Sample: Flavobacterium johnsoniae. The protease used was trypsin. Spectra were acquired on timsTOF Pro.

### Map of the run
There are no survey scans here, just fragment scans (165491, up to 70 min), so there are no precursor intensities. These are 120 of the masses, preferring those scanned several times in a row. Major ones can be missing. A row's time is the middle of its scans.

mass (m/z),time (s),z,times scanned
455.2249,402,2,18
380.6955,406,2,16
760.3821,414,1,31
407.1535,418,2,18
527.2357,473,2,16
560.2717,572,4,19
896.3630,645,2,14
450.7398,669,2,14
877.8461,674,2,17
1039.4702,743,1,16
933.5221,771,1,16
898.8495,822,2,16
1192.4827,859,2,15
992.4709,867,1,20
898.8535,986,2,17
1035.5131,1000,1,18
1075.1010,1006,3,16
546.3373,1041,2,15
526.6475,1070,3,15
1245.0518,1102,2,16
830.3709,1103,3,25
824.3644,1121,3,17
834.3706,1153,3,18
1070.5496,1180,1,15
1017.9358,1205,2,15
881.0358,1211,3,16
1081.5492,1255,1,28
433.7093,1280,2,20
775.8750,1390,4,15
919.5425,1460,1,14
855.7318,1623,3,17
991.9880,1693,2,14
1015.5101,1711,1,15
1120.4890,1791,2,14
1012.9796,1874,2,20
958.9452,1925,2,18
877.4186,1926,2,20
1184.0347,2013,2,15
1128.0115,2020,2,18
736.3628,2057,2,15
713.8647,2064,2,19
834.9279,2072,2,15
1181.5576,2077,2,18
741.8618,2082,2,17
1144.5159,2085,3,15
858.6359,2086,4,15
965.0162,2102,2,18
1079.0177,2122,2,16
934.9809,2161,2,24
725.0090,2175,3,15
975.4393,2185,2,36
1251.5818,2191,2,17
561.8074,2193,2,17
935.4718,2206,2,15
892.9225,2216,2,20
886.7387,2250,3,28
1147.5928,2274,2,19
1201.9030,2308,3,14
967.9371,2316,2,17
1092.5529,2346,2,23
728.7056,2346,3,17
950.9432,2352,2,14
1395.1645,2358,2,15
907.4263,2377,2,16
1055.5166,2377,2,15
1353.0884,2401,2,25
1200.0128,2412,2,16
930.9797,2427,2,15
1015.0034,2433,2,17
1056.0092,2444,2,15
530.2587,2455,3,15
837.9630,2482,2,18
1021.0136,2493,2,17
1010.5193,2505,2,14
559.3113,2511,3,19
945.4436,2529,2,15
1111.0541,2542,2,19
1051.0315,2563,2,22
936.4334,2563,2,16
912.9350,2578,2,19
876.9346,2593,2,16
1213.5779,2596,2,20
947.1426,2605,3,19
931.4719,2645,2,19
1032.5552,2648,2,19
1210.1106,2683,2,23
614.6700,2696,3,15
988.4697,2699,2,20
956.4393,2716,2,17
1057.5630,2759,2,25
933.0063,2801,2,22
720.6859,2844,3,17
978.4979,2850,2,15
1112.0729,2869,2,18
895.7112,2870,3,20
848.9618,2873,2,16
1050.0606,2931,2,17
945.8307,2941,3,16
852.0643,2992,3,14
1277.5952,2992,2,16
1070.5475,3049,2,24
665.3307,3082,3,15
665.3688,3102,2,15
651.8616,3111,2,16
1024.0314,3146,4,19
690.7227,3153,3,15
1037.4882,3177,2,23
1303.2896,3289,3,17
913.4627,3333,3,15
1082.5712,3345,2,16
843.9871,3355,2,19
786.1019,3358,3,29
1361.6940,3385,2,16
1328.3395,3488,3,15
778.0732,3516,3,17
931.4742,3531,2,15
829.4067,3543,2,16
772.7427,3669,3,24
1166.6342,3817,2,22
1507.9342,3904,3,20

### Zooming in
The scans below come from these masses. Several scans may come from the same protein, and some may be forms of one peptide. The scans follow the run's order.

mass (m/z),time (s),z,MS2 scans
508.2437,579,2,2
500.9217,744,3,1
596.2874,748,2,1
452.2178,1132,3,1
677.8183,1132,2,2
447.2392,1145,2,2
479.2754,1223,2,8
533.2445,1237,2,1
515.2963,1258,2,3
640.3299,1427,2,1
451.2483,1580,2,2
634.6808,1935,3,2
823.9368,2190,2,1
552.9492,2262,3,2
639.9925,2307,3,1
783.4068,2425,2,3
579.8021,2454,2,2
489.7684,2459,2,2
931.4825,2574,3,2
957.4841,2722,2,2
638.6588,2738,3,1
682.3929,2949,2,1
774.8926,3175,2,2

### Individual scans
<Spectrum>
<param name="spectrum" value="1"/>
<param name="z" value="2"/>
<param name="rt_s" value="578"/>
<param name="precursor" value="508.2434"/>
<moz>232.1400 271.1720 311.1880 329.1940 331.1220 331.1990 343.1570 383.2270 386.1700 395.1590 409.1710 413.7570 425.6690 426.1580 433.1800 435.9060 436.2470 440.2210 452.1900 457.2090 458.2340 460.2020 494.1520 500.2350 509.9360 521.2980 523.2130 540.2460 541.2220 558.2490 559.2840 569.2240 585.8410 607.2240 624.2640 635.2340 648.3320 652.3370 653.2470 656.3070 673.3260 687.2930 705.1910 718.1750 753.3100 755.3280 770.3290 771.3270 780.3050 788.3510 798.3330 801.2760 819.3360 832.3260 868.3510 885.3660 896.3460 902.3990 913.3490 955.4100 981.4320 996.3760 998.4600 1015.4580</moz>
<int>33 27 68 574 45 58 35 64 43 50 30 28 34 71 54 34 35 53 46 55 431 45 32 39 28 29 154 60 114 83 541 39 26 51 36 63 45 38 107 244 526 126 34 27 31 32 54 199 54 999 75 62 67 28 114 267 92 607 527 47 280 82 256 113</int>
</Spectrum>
Candidates: {"LNDNTEPGR": 0.99}
Fragment annotation: 788.3510: y7, 902.3990: y8, 329.1940: y3, 559.2840: y5, 673.3260: y6, 458.2340: y4, 885.3660: y8-NH3, 656.3070: y6-NH3, 771.3270: y7-NH3, 687.2930: b6, 541.2220: b5-NH3, 558.2490: b5, 540.2460: b5-H2O, 457.2090: b4, 770.3290: y7-H2O, 440.2210: y4-H2O, 331.1220: DNT internal, 386.1700: y7-NH3^2, 343.1570: b3, 232.1400: y2

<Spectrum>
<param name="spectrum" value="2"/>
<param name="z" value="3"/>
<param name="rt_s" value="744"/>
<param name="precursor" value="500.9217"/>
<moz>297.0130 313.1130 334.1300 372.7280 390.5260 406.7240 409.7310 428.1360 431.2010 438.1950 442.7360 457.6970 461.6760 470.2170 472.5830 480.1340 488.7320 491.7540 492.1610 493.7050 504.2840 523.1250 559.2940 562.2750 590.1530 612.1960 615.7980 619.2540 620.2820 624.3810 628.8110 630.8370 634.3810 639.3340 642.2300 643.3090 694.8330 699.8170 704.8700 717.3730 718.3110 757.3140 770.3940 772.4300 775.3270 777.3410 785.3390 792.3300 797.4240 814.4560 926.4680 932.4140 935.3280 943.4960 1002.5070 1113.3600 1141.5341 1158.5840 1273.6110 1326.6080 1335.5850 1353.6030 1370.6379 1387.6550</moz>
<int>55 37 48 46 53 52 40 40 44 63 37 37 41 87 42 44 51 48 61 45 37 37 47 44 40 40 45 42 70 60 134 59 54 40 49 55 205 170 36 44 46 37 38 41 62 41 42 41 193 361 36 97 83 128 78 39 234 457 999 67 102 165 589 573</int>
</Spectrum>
Against scan 1, this peptide measures about 485.27 Da heavier. Moved by the same mass: scan 1's y3 to 814.4560 (y7 here), y4 to 943.4960 (y8 here), y6 to 1158.5840 (y10 here), y7 to 1273.6110 (y11 here), y8 to 1387.6550 (y12 here).
Candidates: {"LNDNTEPGRETVR": 0.99}
Fragment annotation: 1273.6110: y11, 1370.6379: y12-NH3, 1387.6550: y12, 1158.5840: y10, 814.4560: y7, 797.4240: y7-NH3, 943.4960: y8, 926.4680: y8-NH3

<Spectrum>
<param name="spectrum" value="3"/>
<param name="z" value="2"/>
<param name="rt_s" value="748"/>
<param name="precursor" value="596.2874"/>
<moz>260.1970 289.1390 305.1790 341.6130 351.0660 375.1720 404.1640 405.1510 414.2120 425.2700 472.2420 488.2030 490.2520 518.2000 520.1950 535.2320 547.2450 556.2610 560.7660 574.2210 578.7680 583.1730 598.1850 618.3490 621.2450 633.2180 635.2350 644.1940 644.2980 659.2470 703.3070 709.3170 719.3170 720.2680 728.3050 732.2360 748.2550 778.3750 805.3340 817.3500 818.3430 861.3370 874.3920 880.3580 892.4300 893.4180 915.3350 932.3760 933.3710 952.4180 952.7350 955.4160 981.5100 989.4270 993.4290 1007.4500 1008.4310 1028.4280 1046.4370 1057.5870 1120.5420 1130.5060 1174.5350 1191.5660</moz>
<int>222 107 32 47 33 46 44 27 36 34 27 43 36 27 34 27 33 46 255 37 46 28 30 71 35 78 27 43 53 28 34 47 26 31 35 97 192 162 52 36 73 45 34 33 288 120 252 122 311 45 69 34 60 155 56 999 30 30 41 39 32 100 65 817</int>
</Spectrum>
Candidates: {"ALDNC[Carbamidomethyl]KDDLK": 0.99}
Fragment annotation: 1007.4500: y8, 1191.5660: prec, 892.4300: y7, 560.7660: y9^2, 915.3350: b8-NH3, 260.1970: y2, 778.3750: y6, 989.4270: y8-H2O, 932.3760: b8, 618.3490: y5, 574.2210: b5, 490.2520: y4, 817.3500: b7, 874.3920: y7-H2O, 1120.5420: y9, 1028.4280: b9-NH3, 518.2000: DNC[Carbamidomethyl]K internal, 472.2420: y4-H2O

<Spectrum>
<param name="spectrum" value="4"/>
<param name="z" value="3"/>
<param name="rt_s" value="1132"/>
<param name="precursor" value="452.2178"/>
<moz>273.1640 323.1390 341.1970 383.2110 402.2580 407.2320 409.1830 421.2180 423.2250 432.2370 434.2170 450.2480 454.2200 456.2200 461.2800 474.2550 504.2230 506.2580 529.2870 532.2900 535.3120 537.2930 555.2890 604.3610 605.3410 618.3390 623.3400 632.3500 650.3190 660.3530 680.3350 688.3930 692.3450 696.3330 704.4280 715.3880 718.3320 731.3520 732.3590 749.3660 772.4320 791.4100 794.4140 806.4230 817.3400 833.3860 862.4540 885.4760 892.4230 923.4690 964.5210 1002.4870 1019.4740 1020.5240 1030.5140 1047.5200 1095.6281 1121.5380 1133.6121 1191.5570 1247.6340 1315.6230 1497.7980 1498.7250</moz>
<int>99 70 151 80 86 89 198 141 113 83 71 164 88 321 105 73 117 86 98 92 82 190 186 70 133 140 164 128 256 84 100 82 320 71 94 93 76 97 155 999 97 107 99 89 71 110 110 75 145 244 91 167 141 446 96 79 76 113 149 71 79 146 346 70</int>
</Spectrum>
Candidates: {"YALDNC[Carbamidomethyl]KDDLK": 0.90}
Fragment annotation: 892.4230: y7, 618.3390: y5, 504.2230: y8^2, 1191.5570: y10

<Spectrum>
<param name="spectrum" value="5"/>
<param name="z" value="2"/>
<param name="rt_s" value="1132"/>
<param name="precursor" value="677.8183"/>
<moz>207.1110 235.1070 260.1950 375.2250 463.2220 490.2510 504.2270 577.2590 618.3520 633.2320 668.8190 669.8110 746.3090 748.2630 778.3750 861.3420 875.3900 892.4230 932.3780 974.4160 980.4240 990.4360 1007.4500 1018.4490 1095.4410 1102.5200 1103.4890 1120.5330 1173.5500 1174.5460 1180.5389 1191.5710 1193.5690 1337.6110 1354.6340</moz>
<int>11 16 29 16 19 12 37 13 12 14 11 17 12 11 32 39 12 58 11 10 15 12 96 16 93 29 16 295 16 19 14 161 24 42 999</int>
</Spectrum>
The same neutral mass as scan 4, in a different charge state and at about the same time. Shared peaks include scan 4's y5, y7, y8^2 and y10.
Candidates: {"YALDNC[Carbamidomethyl]KDDLK": 0.99}
Fragment annotation: 1354.6340: prec, 1120.5330: y9, 1191.5710: y10, 1007.4500: y8, 1095.4410: b9, 892.4230: y7, 504.2270: y8^2, 778.3750: y6, 260.1950: y2, 1102.5200: y9-H2O, 1174.5460: y10-NH3, 463.2220: b4, 375.2250: y3, 1173.5500: y10-H2O, 235.1070: b2, 1103.4890: y9-NH3, 980.4240: b8, 577.2590: b5, 990.4360: y8-NH3, 875.3900: y7-NH3, 490.2510: y4, 618.3520: y5, 207.1110: a2, 668.8190: prec-H2O^2

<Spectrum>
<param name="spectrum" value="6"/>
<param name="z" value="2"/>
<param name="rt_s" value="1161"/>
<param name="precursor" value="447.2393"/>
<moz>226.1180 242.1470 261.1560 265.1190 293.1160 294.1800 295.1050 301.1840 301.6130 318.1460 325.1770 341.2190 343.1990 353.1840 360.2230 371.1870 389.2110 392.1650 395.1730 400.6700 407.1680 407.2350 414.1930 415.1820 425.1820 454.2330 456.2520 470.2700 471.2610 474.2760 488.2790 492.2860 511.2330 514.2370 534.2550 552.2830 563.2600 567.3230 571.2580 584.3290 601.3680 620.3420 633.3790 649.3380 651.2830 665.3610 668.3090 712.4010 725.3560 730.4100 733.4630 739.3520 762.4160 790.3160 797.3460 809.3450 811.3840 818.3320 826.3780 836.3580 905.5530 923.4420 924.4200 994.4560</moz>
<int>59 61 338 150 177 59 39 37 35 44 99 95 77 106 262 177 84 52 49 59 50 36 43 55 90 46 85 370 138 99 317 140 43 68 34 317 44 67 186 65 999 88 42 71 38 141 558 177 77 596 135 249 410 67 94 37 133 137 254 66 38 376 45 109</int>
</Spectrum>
Candidates: {"YEIQVNK": 0.99}
Fragment annotation: 601.3680: y5, 730.4100: y6, 470.2700: y4-H2O, 261.1560: y2, 488.2790: y4, 360.2230: y3, 293.1160: b2, 712.4010: y6-H2O, 265.1190: a2, 471.2610: y4-NH3, 341.2190: IQV internal, 343.1990: y3-NH3, 301.1840: y5^2, 534.2550: b4

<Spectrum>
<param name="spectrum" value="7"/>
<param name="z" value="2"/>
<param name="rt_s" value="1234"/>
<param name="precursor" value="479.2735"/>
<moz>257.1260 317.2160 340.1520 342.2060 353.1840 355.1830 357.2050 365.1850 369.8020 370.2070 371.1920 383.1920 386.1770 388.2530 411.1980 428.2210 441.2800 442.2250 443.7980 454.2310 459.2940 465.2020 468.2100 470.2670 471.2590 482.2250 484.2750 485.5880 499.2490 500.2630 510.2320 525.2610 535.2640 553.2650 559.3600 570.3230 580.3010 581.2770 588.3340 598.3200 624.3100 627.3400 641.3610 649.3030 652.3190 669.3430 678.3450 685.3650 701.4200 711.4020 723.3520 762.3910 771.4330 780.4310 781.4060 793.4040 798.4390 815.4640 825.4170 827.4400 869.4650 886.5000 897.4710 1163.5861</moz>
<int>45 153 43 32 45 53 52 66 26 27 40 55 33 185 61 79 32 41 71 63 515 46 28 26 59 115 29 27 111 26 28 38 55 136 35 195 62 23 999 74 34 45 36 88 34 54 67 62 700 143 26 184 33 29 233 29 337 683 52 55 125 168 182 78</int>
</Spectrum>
Candidates: {"AGAGIEKVGR": 0.80, "AAGGIEKVGR": 0.05}
Fragment annotation (best match): 588.3340: y5, 701.4200: y6, 459.2940: y4, 570.3230: y5-H2O, 886.5000: y9, 869.4650: y9-NH3, 499.2490: b6, 257.1260: b4, 627.3400: b7, 342.2060: y6-H2O^2, 370.2070: b5, 470.2670: prec-H2O^2

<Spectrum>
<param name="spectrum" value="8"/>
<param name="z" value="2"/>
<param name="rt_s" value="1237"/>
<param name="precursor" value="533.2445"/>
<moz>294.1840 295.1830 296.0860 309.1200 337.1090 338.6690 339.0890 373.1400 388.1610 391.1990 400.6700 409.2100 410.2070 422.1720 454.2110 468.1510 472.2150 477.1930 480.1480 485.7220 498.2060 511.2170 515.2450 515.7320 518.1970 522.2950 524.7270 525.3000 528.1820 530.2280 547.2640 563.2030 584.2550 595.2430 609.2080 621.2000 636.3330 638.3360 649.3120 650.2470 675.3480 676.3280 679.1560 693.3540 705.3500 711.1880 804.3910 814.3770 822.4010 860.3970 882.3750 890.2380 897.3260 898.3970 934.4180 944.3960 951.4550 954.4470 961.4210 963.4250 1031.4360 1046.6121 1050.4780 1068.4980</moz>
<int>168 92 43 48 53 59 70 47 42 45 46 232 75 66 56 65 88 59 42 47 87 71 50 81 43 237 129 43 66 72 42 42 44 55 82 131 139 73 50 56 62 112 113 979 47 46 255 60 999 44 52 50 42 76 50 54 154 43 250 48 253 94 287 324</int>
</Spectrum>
Candidates: {"NEEGNIDFK": 0.99}
Fragment annotation: 822.4010: y7, 693.3540: y6, 804.3910: y7-H2O, 522.2950: y4, 409.2100: y3, 294.1840: y2, 951.4550: y8, 636.3330: y5, 524.7270: prec-NH3^2, 676.3280: y6-NH3, 675.3480: y6-H2O, 338.6690: y6-NH3^2, 934.4180: y8-NH3, 373.1400: b3, 391.1990: y3-H2O

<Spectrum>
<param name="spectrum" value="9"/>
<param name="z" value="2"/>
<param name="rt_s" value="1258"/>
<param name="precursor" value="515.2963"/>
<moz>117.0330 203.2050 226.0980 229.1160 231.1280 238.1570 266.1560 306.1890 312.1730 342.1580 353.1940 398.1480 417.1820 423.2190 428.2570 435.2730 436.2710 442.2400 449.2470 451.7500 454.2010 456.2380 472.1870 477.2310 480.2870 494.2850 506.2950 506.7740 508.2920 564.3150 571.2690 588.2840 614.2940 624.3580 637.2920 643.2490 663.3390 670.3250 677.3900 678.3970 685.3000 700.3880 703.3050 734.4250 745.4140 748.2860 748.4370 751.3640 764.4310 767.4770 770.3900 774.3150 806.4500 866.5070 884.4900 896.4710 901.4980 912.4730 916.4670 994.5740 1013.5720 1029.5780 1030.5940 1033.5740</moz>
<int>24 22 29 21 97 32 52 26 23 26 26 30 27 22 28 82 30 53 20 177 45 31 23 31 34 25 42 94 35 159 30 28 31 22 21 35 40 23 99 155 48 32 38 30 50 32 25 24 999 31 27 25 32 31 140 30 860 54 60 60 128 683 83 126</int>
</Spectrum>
Candidates: {"KHSLEFLR": 0.99}
Fragment annotation: 764.4310: y6, 901.4980: y7, 564.3150: y4, 435.2730: y3, 442.2400: y7-H2O^2, 506.2950: prec-H2O^2, 353.1940: b3, 449.2470: b4-NH3

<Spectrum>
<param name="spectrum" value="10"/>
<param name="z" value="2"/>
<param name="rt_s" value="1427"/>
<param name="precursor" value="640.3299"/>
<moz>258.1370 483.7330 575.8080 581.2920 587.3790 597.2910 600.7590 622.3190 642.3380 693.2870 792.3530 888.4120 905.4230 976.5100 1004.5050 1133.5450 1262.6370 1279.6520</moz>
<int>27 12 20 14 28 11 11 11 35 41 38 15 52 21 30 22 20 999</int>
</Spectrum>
Candidates: {"EERYDVLVEK": 0.99}
Fragment annotation: 1279.6520: prec, 905.4230: b7, 693.2870: b5, 792.3530: b6, 1004.5050: b8, 587.3790: y5, 1133.5450: b9, 976.5100: a8, 575.8080: y9^2, 888.4120: b7-NH3

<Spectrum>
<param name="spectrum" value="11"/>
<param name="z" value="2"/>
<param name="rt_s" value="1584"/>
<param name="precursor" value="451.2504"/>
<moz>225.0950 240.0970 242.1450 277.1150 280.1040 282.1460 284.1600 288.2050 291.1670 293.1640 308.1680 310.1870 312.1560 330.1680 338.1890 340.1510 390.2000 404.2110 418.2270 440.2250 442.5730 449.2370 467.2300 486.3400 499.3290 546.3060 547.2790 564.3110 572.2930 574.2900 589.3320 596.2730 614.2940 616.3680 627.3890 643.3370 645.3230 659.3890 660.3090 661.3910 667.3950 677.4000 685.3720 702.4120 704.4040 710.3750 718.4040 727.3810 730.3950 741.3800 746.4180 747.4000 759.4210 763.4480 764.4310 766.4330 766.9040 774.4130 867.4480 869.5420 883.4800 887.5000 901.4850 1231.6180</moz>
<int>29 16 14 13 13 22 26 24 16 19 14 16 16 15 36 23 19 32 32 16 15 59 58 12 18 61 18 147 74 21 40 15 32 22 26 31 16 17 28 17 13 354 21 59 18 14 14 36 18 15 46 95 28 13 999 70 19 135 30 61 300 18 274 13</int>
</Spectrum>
Relative to scan 9, the neutral mass is about 128.09 Da lighter. Recurring here: that scan's y4 and y6. Shifted by that mass: that scan's b3 to 225.0950 (b2 here).
Candidates: {"HSLEFLR": 0.99}
Fragment annotation: 764.4310: y6, 677.4000: y5, 564.3110: y4, 747.4000: y6-NH3, 546.3060: y4-H2O, 467.2300: b4, 746.4180: y6-H2O, 727.3810: b6, 338.1890: b3, 614.2940: b5, 225.0950: b2, 288.2050: y2, 547.2790: y4-NH3, 659.3890: y5-H2O, 312.1560: SLE-H2O internal, 310.1870: a3, 596.2730: b5-H2O, 330.1680: SLE internal

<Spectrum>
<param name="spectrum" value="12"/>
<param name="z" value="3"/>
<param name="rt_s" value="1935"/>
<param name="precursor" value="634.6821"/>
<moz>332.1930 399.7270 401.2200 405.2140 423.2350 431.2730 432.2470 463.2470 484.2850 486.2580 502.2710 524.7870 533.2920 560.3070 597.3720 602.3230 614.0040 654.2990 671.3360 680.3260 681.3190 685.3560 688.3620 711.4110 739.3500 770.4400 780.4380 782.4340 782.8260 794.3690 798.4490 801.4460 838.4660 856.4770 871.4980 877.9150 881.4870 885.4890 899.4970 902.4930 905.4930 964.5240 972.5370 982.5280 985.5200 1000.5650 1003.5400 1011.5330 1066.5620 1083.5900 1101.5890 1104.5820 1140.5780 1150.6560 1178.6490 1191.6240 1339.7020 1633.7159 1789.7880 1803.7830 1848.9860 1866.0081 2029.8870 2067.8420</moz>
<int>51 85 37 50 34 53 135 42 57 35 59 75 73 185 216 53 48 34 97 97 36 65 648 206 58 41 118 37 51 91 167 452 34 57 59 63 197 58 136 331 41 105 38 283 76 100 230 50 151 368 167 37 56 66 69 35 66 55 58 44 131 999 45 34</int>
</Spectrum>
Candidates: {"VRDLLNSTTTLQEVNAK": 0.99}
Fragment annotation: 688.3620: y6, 801.4460: y7, 1083.5900: b10-H2O, 902.4930: y8, 982.5280: b9-H2O, 1003.5400: y9, 597.3720: b5, 711.4110: b6, 881.4870: b8-H2O, 560.3070: y5, 1101.5890: b10, 798.4490: b7, 899.4970: b8, 780.4380: b7-H2O, 671.3360: y6-NH3, 399.7270: b7^2, 985.5200: y9-H2O, 502.2710: y9^2, 871.4980: a8, 484.2850: b4, 332.1930: y3, 401.2200: y7^2, 1104.5820: y10, 1191.6240: y11

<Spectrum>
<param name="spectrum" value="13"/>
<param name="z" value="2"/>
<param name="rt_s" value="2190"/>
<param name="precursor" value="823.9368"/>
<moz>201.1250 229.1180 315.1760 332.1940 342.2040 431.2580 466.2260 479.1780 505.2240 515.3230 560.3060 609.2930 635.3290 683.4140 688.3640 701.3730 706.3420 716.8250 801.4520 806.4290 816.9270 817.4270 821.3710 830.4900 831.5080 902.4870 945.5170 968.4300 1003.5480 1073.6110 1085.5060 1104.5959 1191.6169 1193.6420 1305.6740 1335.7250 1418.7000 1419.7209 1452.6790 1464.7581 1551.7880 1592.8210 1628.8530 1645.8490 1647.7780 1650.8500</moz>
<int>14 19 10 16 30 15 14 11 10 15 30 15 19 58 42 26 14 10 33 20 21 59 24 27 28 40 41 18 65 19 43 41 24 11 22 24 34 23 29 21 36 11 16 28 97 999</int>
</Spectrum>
Relative to scan 12, the neutral mass is about 255.17 Da lighter. The peaks in common include that scan's y3, y5, y6, y7, y8, y9, y10 and y11. Moved by the same mass: scan 12's b4 to 229.1180 (b2 here), b5 to 342.2040 (b3 here).
Candidates: {"DLLNSTTTLQEVNAK": 0.99}
Fragment annotation: 1003.5480: y9, 688.3640: y6, 1104.5959: y10, 902.4870: y8, 801.4520: y7, 342.2040: b3, 560.3060: y5, 701.3730: y13-NH3^2, 1191.6169: y11, 1305.6740: y12, 229.1180: b2, 332.1940: y3, 431.2580: y4, 201.1250: a2

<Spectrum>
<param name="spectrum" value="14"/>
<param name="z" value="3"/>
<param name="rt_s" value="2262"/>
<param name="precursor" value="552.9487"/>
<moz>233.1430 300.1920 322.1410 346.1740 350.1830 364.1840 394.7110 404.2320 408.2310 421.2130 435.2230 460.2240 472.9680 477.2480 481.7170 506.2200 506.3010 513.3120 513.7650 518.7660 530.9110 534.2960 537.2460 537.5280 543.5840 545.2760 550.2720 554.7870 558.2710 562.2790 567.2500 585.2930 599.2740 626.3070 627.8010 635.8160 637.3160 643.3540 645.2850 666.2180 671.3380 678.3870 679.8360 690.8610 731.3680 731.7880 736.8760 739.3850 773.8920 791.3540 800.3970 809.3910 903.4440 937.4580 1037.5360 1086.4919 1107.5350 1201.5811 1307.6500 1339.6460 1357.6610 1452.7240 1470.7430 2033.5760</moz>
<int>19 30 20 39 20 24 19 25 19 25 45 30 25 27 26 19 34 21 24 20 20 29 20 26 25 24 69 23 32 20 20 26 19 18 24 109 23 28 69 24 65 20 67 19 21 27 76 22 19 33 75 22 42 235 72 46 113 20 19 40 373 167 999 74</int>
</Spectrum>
Candidates: {"SVLSYAVHSYFQQK": 0.99}
Fragment annotation: 1470.7430: y12, 1357.6610: y11, 937.4580: y7, 1452.7240: y12-H2O, 635.8160: y10^2, 800.3970: y6, 435.2230: LSYA internal, 1339.6460: y11-H2O, 460.2240: y7-H2O^2, 300.1920: b3, 421.2130: SYAV internal, 545.2760: b10-H2O^2, 518.7660: y8^2, 322.1410: SYA internal

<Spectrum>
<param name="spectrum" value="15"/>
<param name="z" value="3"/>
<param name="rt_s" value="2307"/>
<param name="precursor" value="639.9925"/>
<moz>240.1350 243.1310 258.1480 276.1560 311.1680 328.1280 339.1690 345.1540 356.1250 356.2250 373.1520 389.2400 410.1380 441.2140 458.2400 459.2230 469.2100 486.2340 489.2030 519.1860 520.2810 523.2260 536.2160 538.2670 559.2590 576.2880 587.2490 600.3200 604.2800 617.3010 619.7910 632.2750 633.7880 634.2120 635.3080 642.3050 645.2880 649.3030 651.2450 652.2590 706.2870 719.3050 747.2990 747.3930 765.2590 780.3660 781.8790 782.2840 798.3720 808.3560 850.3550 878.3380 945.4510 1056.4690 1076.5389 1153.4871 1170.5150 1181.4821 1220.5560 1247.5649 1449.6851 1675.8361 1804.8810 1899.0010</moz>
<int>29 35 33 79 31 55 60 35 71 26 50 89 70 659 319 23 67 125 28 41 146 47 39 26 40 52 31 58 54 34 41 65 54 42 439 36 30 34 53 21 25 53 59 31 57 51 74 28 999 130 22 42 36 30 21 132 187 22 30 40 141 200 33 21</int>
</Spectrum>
Candidates: {"LEILGDSDAEKFPMQPK": 0.90}
Fragment annotation: 1675.8361: y15, 1449.6851: y13, 486.2340: y4-NH3, 781.8790: y14^2, 600.3200: y5, 243.1310: b2, 1804.8810: y16, 747.3930: y6, 356.2250: b3

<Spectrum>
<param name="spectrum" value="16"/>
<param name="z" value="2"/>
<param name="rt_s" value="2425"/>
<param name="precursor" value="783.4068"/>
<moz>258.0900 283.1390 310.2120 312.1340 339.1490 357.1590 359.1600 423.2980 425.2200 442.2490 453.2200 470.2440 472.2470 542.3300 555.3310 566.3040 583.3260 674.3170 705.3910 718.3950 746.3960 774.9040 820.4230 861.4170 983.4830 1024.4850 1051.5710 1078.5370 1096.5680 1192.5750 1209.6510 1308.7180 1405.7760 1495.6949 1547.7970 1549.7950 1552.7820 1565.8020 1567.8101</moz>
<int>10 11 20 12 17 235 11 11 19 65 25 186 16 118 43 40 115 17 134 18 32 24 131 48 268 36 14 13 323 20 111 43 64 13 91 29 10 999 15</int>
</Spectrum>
Candidates: {"C[Carbamidomethyl]PVILYDYPANIK": 0.99}
Fragment annotation: 1565.8020: prec, 1096.5680: y9, 983.4830: y8, 357.1590: b3, 470.2440: b4, 705.3910: y6, 820.4230: y7, 542.3300: y5, 583.3260: b5, 1209.6510: y10, 442.2490: a4, 1405.7760: y12, 861.4170: b7, 555.3310: a5, 1308.7180: y11, 1024.4850: b8, 746.3960: b6, 1192.5750: b10, 310.2120: PVI internal, 718.3950: a6, 339.1490: b3-H2O, 283.1390: PAN internal, 423.2980: PVIL internal, 258.0900: b2

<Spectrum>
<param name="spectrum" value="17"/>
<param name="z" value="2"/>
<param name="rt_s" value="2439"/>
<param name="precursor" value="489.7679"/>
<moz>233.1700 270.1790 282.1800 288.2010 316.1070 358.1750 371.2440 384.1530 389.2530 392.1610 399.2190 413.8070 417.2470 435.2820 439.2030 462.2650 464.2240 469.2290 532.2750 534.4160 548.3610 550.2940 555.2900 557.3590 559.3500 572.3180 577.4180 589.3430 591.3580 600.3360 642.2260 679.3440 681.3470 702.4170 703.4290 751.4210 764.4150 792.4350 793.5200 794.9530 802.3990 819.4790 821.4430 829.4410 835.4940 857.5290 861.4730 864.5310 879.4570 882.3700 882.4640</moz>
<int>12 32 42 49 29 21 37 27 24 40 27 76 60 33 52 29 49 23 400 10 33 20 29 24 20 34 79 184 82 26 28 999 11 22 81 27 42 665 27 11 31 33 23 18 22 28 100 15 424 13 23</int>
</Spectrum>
Candidates: {"VSIFDEIR": 0.99}
Fragment annotation: 679.3440: y5, 792.4350: y6, 879.4570: y7, 532.2750: y4, 417.2470: y3, 288.2010: y2, 282.1800: b3-H2O

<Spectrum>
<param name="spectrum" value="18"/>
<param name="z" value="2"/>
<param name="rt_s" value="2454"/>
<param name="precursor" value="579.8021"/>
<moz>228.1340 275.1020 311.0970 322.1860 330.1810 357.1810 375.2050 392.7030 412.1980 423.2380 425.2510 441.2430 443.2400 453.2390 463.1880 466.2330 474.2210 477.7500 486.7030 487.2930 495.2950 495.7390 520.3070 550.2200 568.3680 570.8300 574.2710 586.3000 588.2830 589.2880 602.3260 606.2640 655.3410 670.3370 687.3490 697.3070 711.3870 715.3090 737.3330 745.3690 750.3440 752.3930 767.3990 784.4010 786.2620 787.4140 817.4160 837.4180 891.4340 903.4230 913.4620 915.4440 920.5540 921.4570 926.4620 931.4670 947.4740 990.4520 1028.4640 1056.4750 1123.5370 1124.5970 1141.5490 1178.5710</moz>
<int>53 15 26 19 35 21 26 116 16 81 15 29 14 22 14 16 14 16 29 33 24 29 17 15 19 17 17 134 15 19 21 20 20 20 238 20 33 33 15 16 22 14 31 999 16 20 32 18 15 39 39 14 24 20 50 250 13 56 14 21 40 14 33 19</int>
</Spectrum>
Candidates: {"LNFPTYTFR": 0.99}
Fragment annotation: 784.4010: y6, 931.4670: y7, 687.3490: y5, 586.3000: y4, 392.7030: y6^2, 423.2380: y3, 228.1340: b2, 913.4620: y7-H2O, 375.2050: b3, 322.1860: y2, 837.4180: b7, 466.2330: y7^2

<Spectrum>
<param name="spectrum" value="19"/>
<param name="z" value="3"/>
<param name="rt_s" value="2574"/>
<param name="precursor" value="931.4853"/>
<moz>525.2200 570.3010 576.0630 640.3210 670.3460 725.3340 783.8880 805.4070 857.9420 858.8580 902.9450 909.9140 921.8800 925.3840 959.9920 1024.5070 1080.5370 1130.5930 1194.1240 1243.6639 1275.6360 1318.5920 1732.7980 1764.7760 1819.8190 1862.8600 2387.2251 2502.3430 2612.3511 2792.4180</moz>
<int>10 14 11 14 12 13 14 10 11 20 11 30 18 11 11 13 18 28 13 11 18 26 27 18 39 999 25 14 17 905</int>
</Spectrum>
Candidates: {"YEIQVNKLEILGDSDAEKFPMQPK": 0.60}
Fragment annotation: 2792.4180: prec, 2387.2251: y21, 1080.5370: y19^2, 2612.3511: y23-NH3, 1194.1240: y21^2, 725.3340: y13^2, 902.9450: y16^2

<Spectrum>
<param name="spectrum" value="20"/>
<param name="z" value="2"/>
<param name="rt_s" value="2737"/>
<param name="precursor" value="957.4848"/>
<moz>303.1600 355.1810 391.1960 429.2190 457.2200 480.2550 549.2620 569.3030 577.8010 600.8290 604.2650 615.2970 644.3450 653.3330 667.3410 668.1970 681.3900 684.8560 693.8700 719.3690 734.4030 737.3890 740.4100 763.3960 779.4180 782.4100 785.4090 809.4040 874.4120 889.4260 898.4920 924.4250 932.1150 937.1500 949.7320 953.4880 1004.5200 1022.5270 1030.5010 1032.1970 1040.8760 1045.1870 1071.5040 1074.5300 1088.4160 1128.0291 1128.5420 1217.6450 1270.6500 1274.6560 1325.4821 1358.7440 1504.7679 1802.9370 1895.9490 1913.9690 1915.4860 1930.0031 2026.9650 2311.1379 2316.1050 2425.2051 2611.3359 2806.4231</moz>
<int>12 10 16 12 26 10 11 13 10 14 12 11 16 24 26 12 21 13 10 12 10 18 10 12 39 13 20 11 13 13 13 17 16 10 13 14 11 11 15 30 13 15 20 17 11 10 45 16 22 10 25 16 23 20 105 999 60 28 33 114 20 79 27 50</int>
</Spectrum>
Candidates: {"LGIDKEELYWYLDTR": 0.90}
Fragment annotation: 1913.9690: prec, 667.3410: y5, 785.4090: b7, 391.1960: y3, 898.4920: b8

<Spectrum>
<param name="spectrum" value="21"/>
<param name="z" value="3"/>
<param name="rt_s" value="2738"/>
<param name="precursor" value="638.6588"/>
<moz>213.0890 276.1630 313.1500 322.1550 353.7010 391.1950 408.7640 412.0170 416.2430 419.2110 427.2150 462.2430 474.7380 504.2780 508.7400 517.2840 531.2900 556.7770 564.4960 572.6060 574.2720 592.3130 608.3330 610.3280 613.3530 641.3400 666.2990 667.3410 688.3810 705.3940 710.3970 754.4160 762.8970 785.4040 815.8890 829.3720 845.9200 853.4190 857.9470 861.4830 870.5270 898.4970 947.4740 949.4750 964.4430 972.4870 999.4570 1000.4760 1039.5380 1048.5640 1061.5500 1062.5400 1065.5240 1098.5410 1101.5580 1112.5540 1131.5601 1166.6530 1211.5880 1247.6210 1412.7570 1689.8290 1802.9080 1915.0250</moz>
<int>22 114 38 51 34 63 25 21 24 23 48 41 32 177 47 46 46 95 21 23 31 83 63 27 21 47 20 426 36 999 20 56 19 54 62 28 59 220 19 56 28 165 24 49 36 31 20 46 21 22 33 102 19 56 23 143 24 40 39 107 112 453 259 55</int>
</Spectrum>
Same neutral mass as scan 20, in a different charge state and at about the same time. Shared peaks include scan 20's b7, b8, y3 and y5.
Candidates: {"LGIDKEELYWYLDTR": 0.99}
Fragment annotation: 667.3410: y5, 853.4190: y6, 504.2780: y4, 898.4970: b8, 1112.5540: y8-NH3, 276.1630: y2, 1247.6210: b10, 556.7770: y8-NH3^2, 391.1950: y3, 815.8890: y12^2, 785.4040: b7, 427.2150: y6^2, 508.7400: y7^2, 1061.5500: b9, 999.4570: y7-NH3
Probable second peptide in the scan: ILYNHLWDGVPSQVFK, charge 3, m/z 639.34; its peaks: 641.3400: b5, 705.3940: y6, 861.4830: y8, 1689.8290: y14

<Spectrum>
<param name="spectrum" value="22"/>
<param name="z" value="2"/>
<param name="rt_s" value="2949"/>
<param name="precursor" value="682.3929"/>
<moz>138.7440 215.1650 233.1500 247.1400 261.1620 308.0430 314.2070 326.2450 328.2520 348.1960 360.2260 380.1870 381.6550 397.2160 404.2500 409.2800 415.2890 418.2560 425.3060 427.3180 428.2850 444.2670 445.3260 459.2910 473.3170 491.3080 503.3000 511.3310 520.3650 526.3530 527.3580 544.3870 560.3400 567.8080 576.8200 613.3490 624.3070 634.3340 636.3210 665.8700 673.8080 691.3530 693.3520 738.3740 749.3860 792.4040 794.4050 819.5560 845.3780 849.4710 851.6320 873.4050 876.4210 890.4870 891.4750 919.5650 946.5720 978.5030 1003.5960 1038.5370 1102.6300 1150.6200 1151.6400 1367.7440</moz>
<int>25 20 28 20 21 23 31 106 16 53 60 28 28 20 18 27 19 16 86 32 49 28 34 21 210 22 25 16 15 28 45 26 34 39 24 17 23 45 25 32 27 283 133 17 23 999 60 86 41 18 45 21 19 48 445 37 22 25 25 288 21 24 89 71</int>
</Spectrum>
Candidates: {"LVLFVTGMTNIR": 0.99}
Fragment annotation: 792.4040: y7, 891.4750: y8, 1038.5370: y9, 691.3530: y6, 473.3170: b4, 326.2450: b3, 1151.6400: y10, 348.1960: FVT internal, 634.3340: y5, 567.8080: y10-NH3^2, 503.3000: y4, 261.1620: LF internal

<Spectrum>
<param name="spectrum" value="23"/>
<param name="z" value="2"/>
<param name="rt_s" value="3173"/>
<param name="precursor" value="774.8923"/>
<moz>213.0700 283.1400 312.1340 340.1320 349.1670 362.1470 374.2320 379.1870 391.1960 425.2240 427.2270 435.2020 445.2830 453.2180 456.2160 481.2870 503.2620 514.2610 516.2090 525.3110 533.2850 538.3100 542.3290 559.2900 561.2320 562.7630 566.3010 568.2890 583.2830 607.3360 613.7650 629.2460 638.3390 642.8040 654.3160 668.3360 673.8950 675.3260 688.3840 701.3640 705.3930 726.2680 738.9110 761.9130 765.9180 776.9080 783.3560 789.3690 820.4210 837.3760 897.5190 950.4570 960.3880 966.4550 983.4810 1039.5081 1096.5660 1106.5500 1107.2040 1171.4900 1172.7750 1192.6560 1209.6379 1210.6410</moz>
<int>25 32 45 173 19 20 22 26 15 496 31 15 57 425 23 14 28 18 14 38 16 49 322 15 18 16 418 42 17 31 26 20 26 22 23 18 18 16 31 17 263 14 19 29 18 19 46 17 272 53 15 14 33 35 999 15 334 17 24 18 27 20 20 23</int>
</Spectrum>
Against scan 16, the neutral mass is about 17.03 Da lighter. Recurring here: scan 16's y5, y6, y7, y8 and y9. Moved by the same mass: scan 16's b3 to 340.1320, b4 to 453.2180, b5 to 566.3010.
Candidates: {"C[Pyro-carbamidomethyl]PVILYDYPANIK": 0.70}
Fragment annotation: 983.4810: y8, 425.2240: a4, 453.2180: b4, 566.3010: b5, 1096.5660: y9, 542.3290: y5, 820.4210: y7, 705.3930: y6, 340.1320: b3, 312.1340: a3, 966.4550: y8-NH3, 283.1400: PAN internal, 213.0700: a2, 435.2020: b4-H2O

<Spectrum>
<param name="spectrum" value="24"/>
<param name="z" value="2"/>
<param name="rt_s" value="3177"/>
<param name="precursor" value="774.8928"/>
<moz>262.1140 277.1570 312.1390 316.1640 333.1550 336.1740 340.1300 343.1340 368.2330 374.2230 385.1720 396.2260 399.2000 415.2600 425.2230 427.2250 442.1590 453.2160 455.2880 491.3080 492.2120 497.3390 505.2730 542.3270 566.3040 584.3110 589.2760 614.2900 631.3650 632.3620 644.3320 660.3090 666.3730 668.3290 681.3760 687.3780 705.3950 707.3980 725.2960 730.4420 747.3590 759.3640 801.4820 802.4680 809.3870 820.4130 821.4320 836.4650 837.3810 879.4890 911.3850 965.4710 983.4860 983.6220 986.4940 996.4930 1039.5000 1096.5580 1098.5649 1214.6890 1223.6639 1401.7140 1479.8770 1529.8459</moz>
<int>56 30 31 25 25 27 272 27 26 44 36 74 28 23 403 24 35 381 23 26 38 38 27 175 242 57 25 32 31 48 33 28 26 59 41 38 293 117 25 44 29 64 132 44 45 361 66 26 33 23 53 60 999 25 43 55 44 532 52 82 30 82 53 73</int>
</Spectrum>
Compared with scan 16, this peptide measures about 17.03 Da lighter. Recurring here: that scan's y5, y6, y7, y8 and y9. Shifted by that mass: that scan's b3 to 340.1300, b4 to 453.2160, b5 to 566.3040.
Candidates: {"C[Pyro-carbamidomethyl]PVILYDYPANIK": 0.70}
Fragment annotation: 983.4860: y8, 1096.5580: y9, 425.2230: a4, 453.2160: b4, 820.4130: y7, 705.3950: y6, 340.1300: b3, 566.3040: b5, 542.3270: y5, 396.2260: PANI internal, 965.4710: y8-H2O, 442.1590: YDY internal, 312.1390: a3

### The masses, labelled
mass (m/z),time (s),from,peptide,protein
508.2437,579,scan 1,LNDNTEPGR,asnC
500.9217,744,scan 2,LNDNTEPGRETVR,asnC
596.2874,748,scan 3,ALDNC[Carbamidomethyl]KDDLK,asnC
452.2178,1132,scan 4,YALDNC[Carbamidomethyl]KDDLK,asnC
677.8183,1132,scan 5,YALDNC[Carbamidomethyl]KDDLK,asnC
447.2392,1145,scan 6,YEIQVNK,asnC
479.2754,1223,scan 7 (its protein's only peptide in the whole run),AGAGIEKVGR (uncertain),"Efflux transporter, outer membrane factor (OMF) lipoprotein, NodT family (A0A1M5J8Z2), if the peptide is right (rests on one peptide)"
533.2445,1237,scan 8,NEEGNIDFK,asnC
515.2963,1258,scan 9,KHSLEFLR,asnC
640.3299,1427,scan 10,EERYDVLVEK,asnC
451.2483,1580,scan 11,HSLEFLR,asnC
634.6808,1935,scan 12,VRDLLNSTTTLQEVNAK,asnC
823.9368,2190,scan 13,DLLNSTTTLQEVNAK,asnC
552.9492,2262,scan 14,SVLSYAVHSYFQQK,asnC
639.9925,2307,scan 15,LEILGDSDAEKFPMQPK,asnC
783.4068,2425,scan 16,C[Carbamidomethyl]PVILYDYPANIK,asnC
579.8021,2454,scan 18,LNFPTYTFR,Type I restriction enzyme R protein N terminus (HSDR_N) (A0A1M6TUM0)
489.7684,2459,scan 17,VSIFDEIR,Type I restriction enzyme R protein N terminus (HSDR_N) (A0A1M6TUM0)
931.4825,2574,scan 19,YEIQVNKLEILGDSDAEKFPMQPK (uncertain),"asnC, if the peptide is right"
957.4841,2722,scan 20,LGIDKEELYWYLDTR,asnC
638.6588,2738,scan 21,LGIDKEELYWYLDTR,asnC
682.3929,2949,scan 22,LVLFVTGMTNIR,asnC
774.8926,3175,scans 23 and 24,C[Pyro-carbamidomethyl]PVILYDYPANIK (uncertain),"asnC, if the peptide is right"

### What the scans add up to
- Scans 1, 2, 3, 4, 5, 6, 8, 9, 10, 11, 12, 13, 14, 15, 16, 20, 21 and 22: 16 peptides of Asparagine--tRNA ligase (asnC, A5FME6). These scans cover residues 6-22, 84-115, 135-148, 183-191, 269-279, 363-375, 381-393, 412-421, 425-439 and 456-467 of its 481 residues. Scans 19, 23 and 24 may belong here too.
- Scans 17 and 18: 2 peptides of Type I restriction enzyme R protein N terminus (HSDR_N) (SAMN05444388_11067, A0A1M6TUM0). These scans cover residues 4-12 and 20-27 of its 150 residues.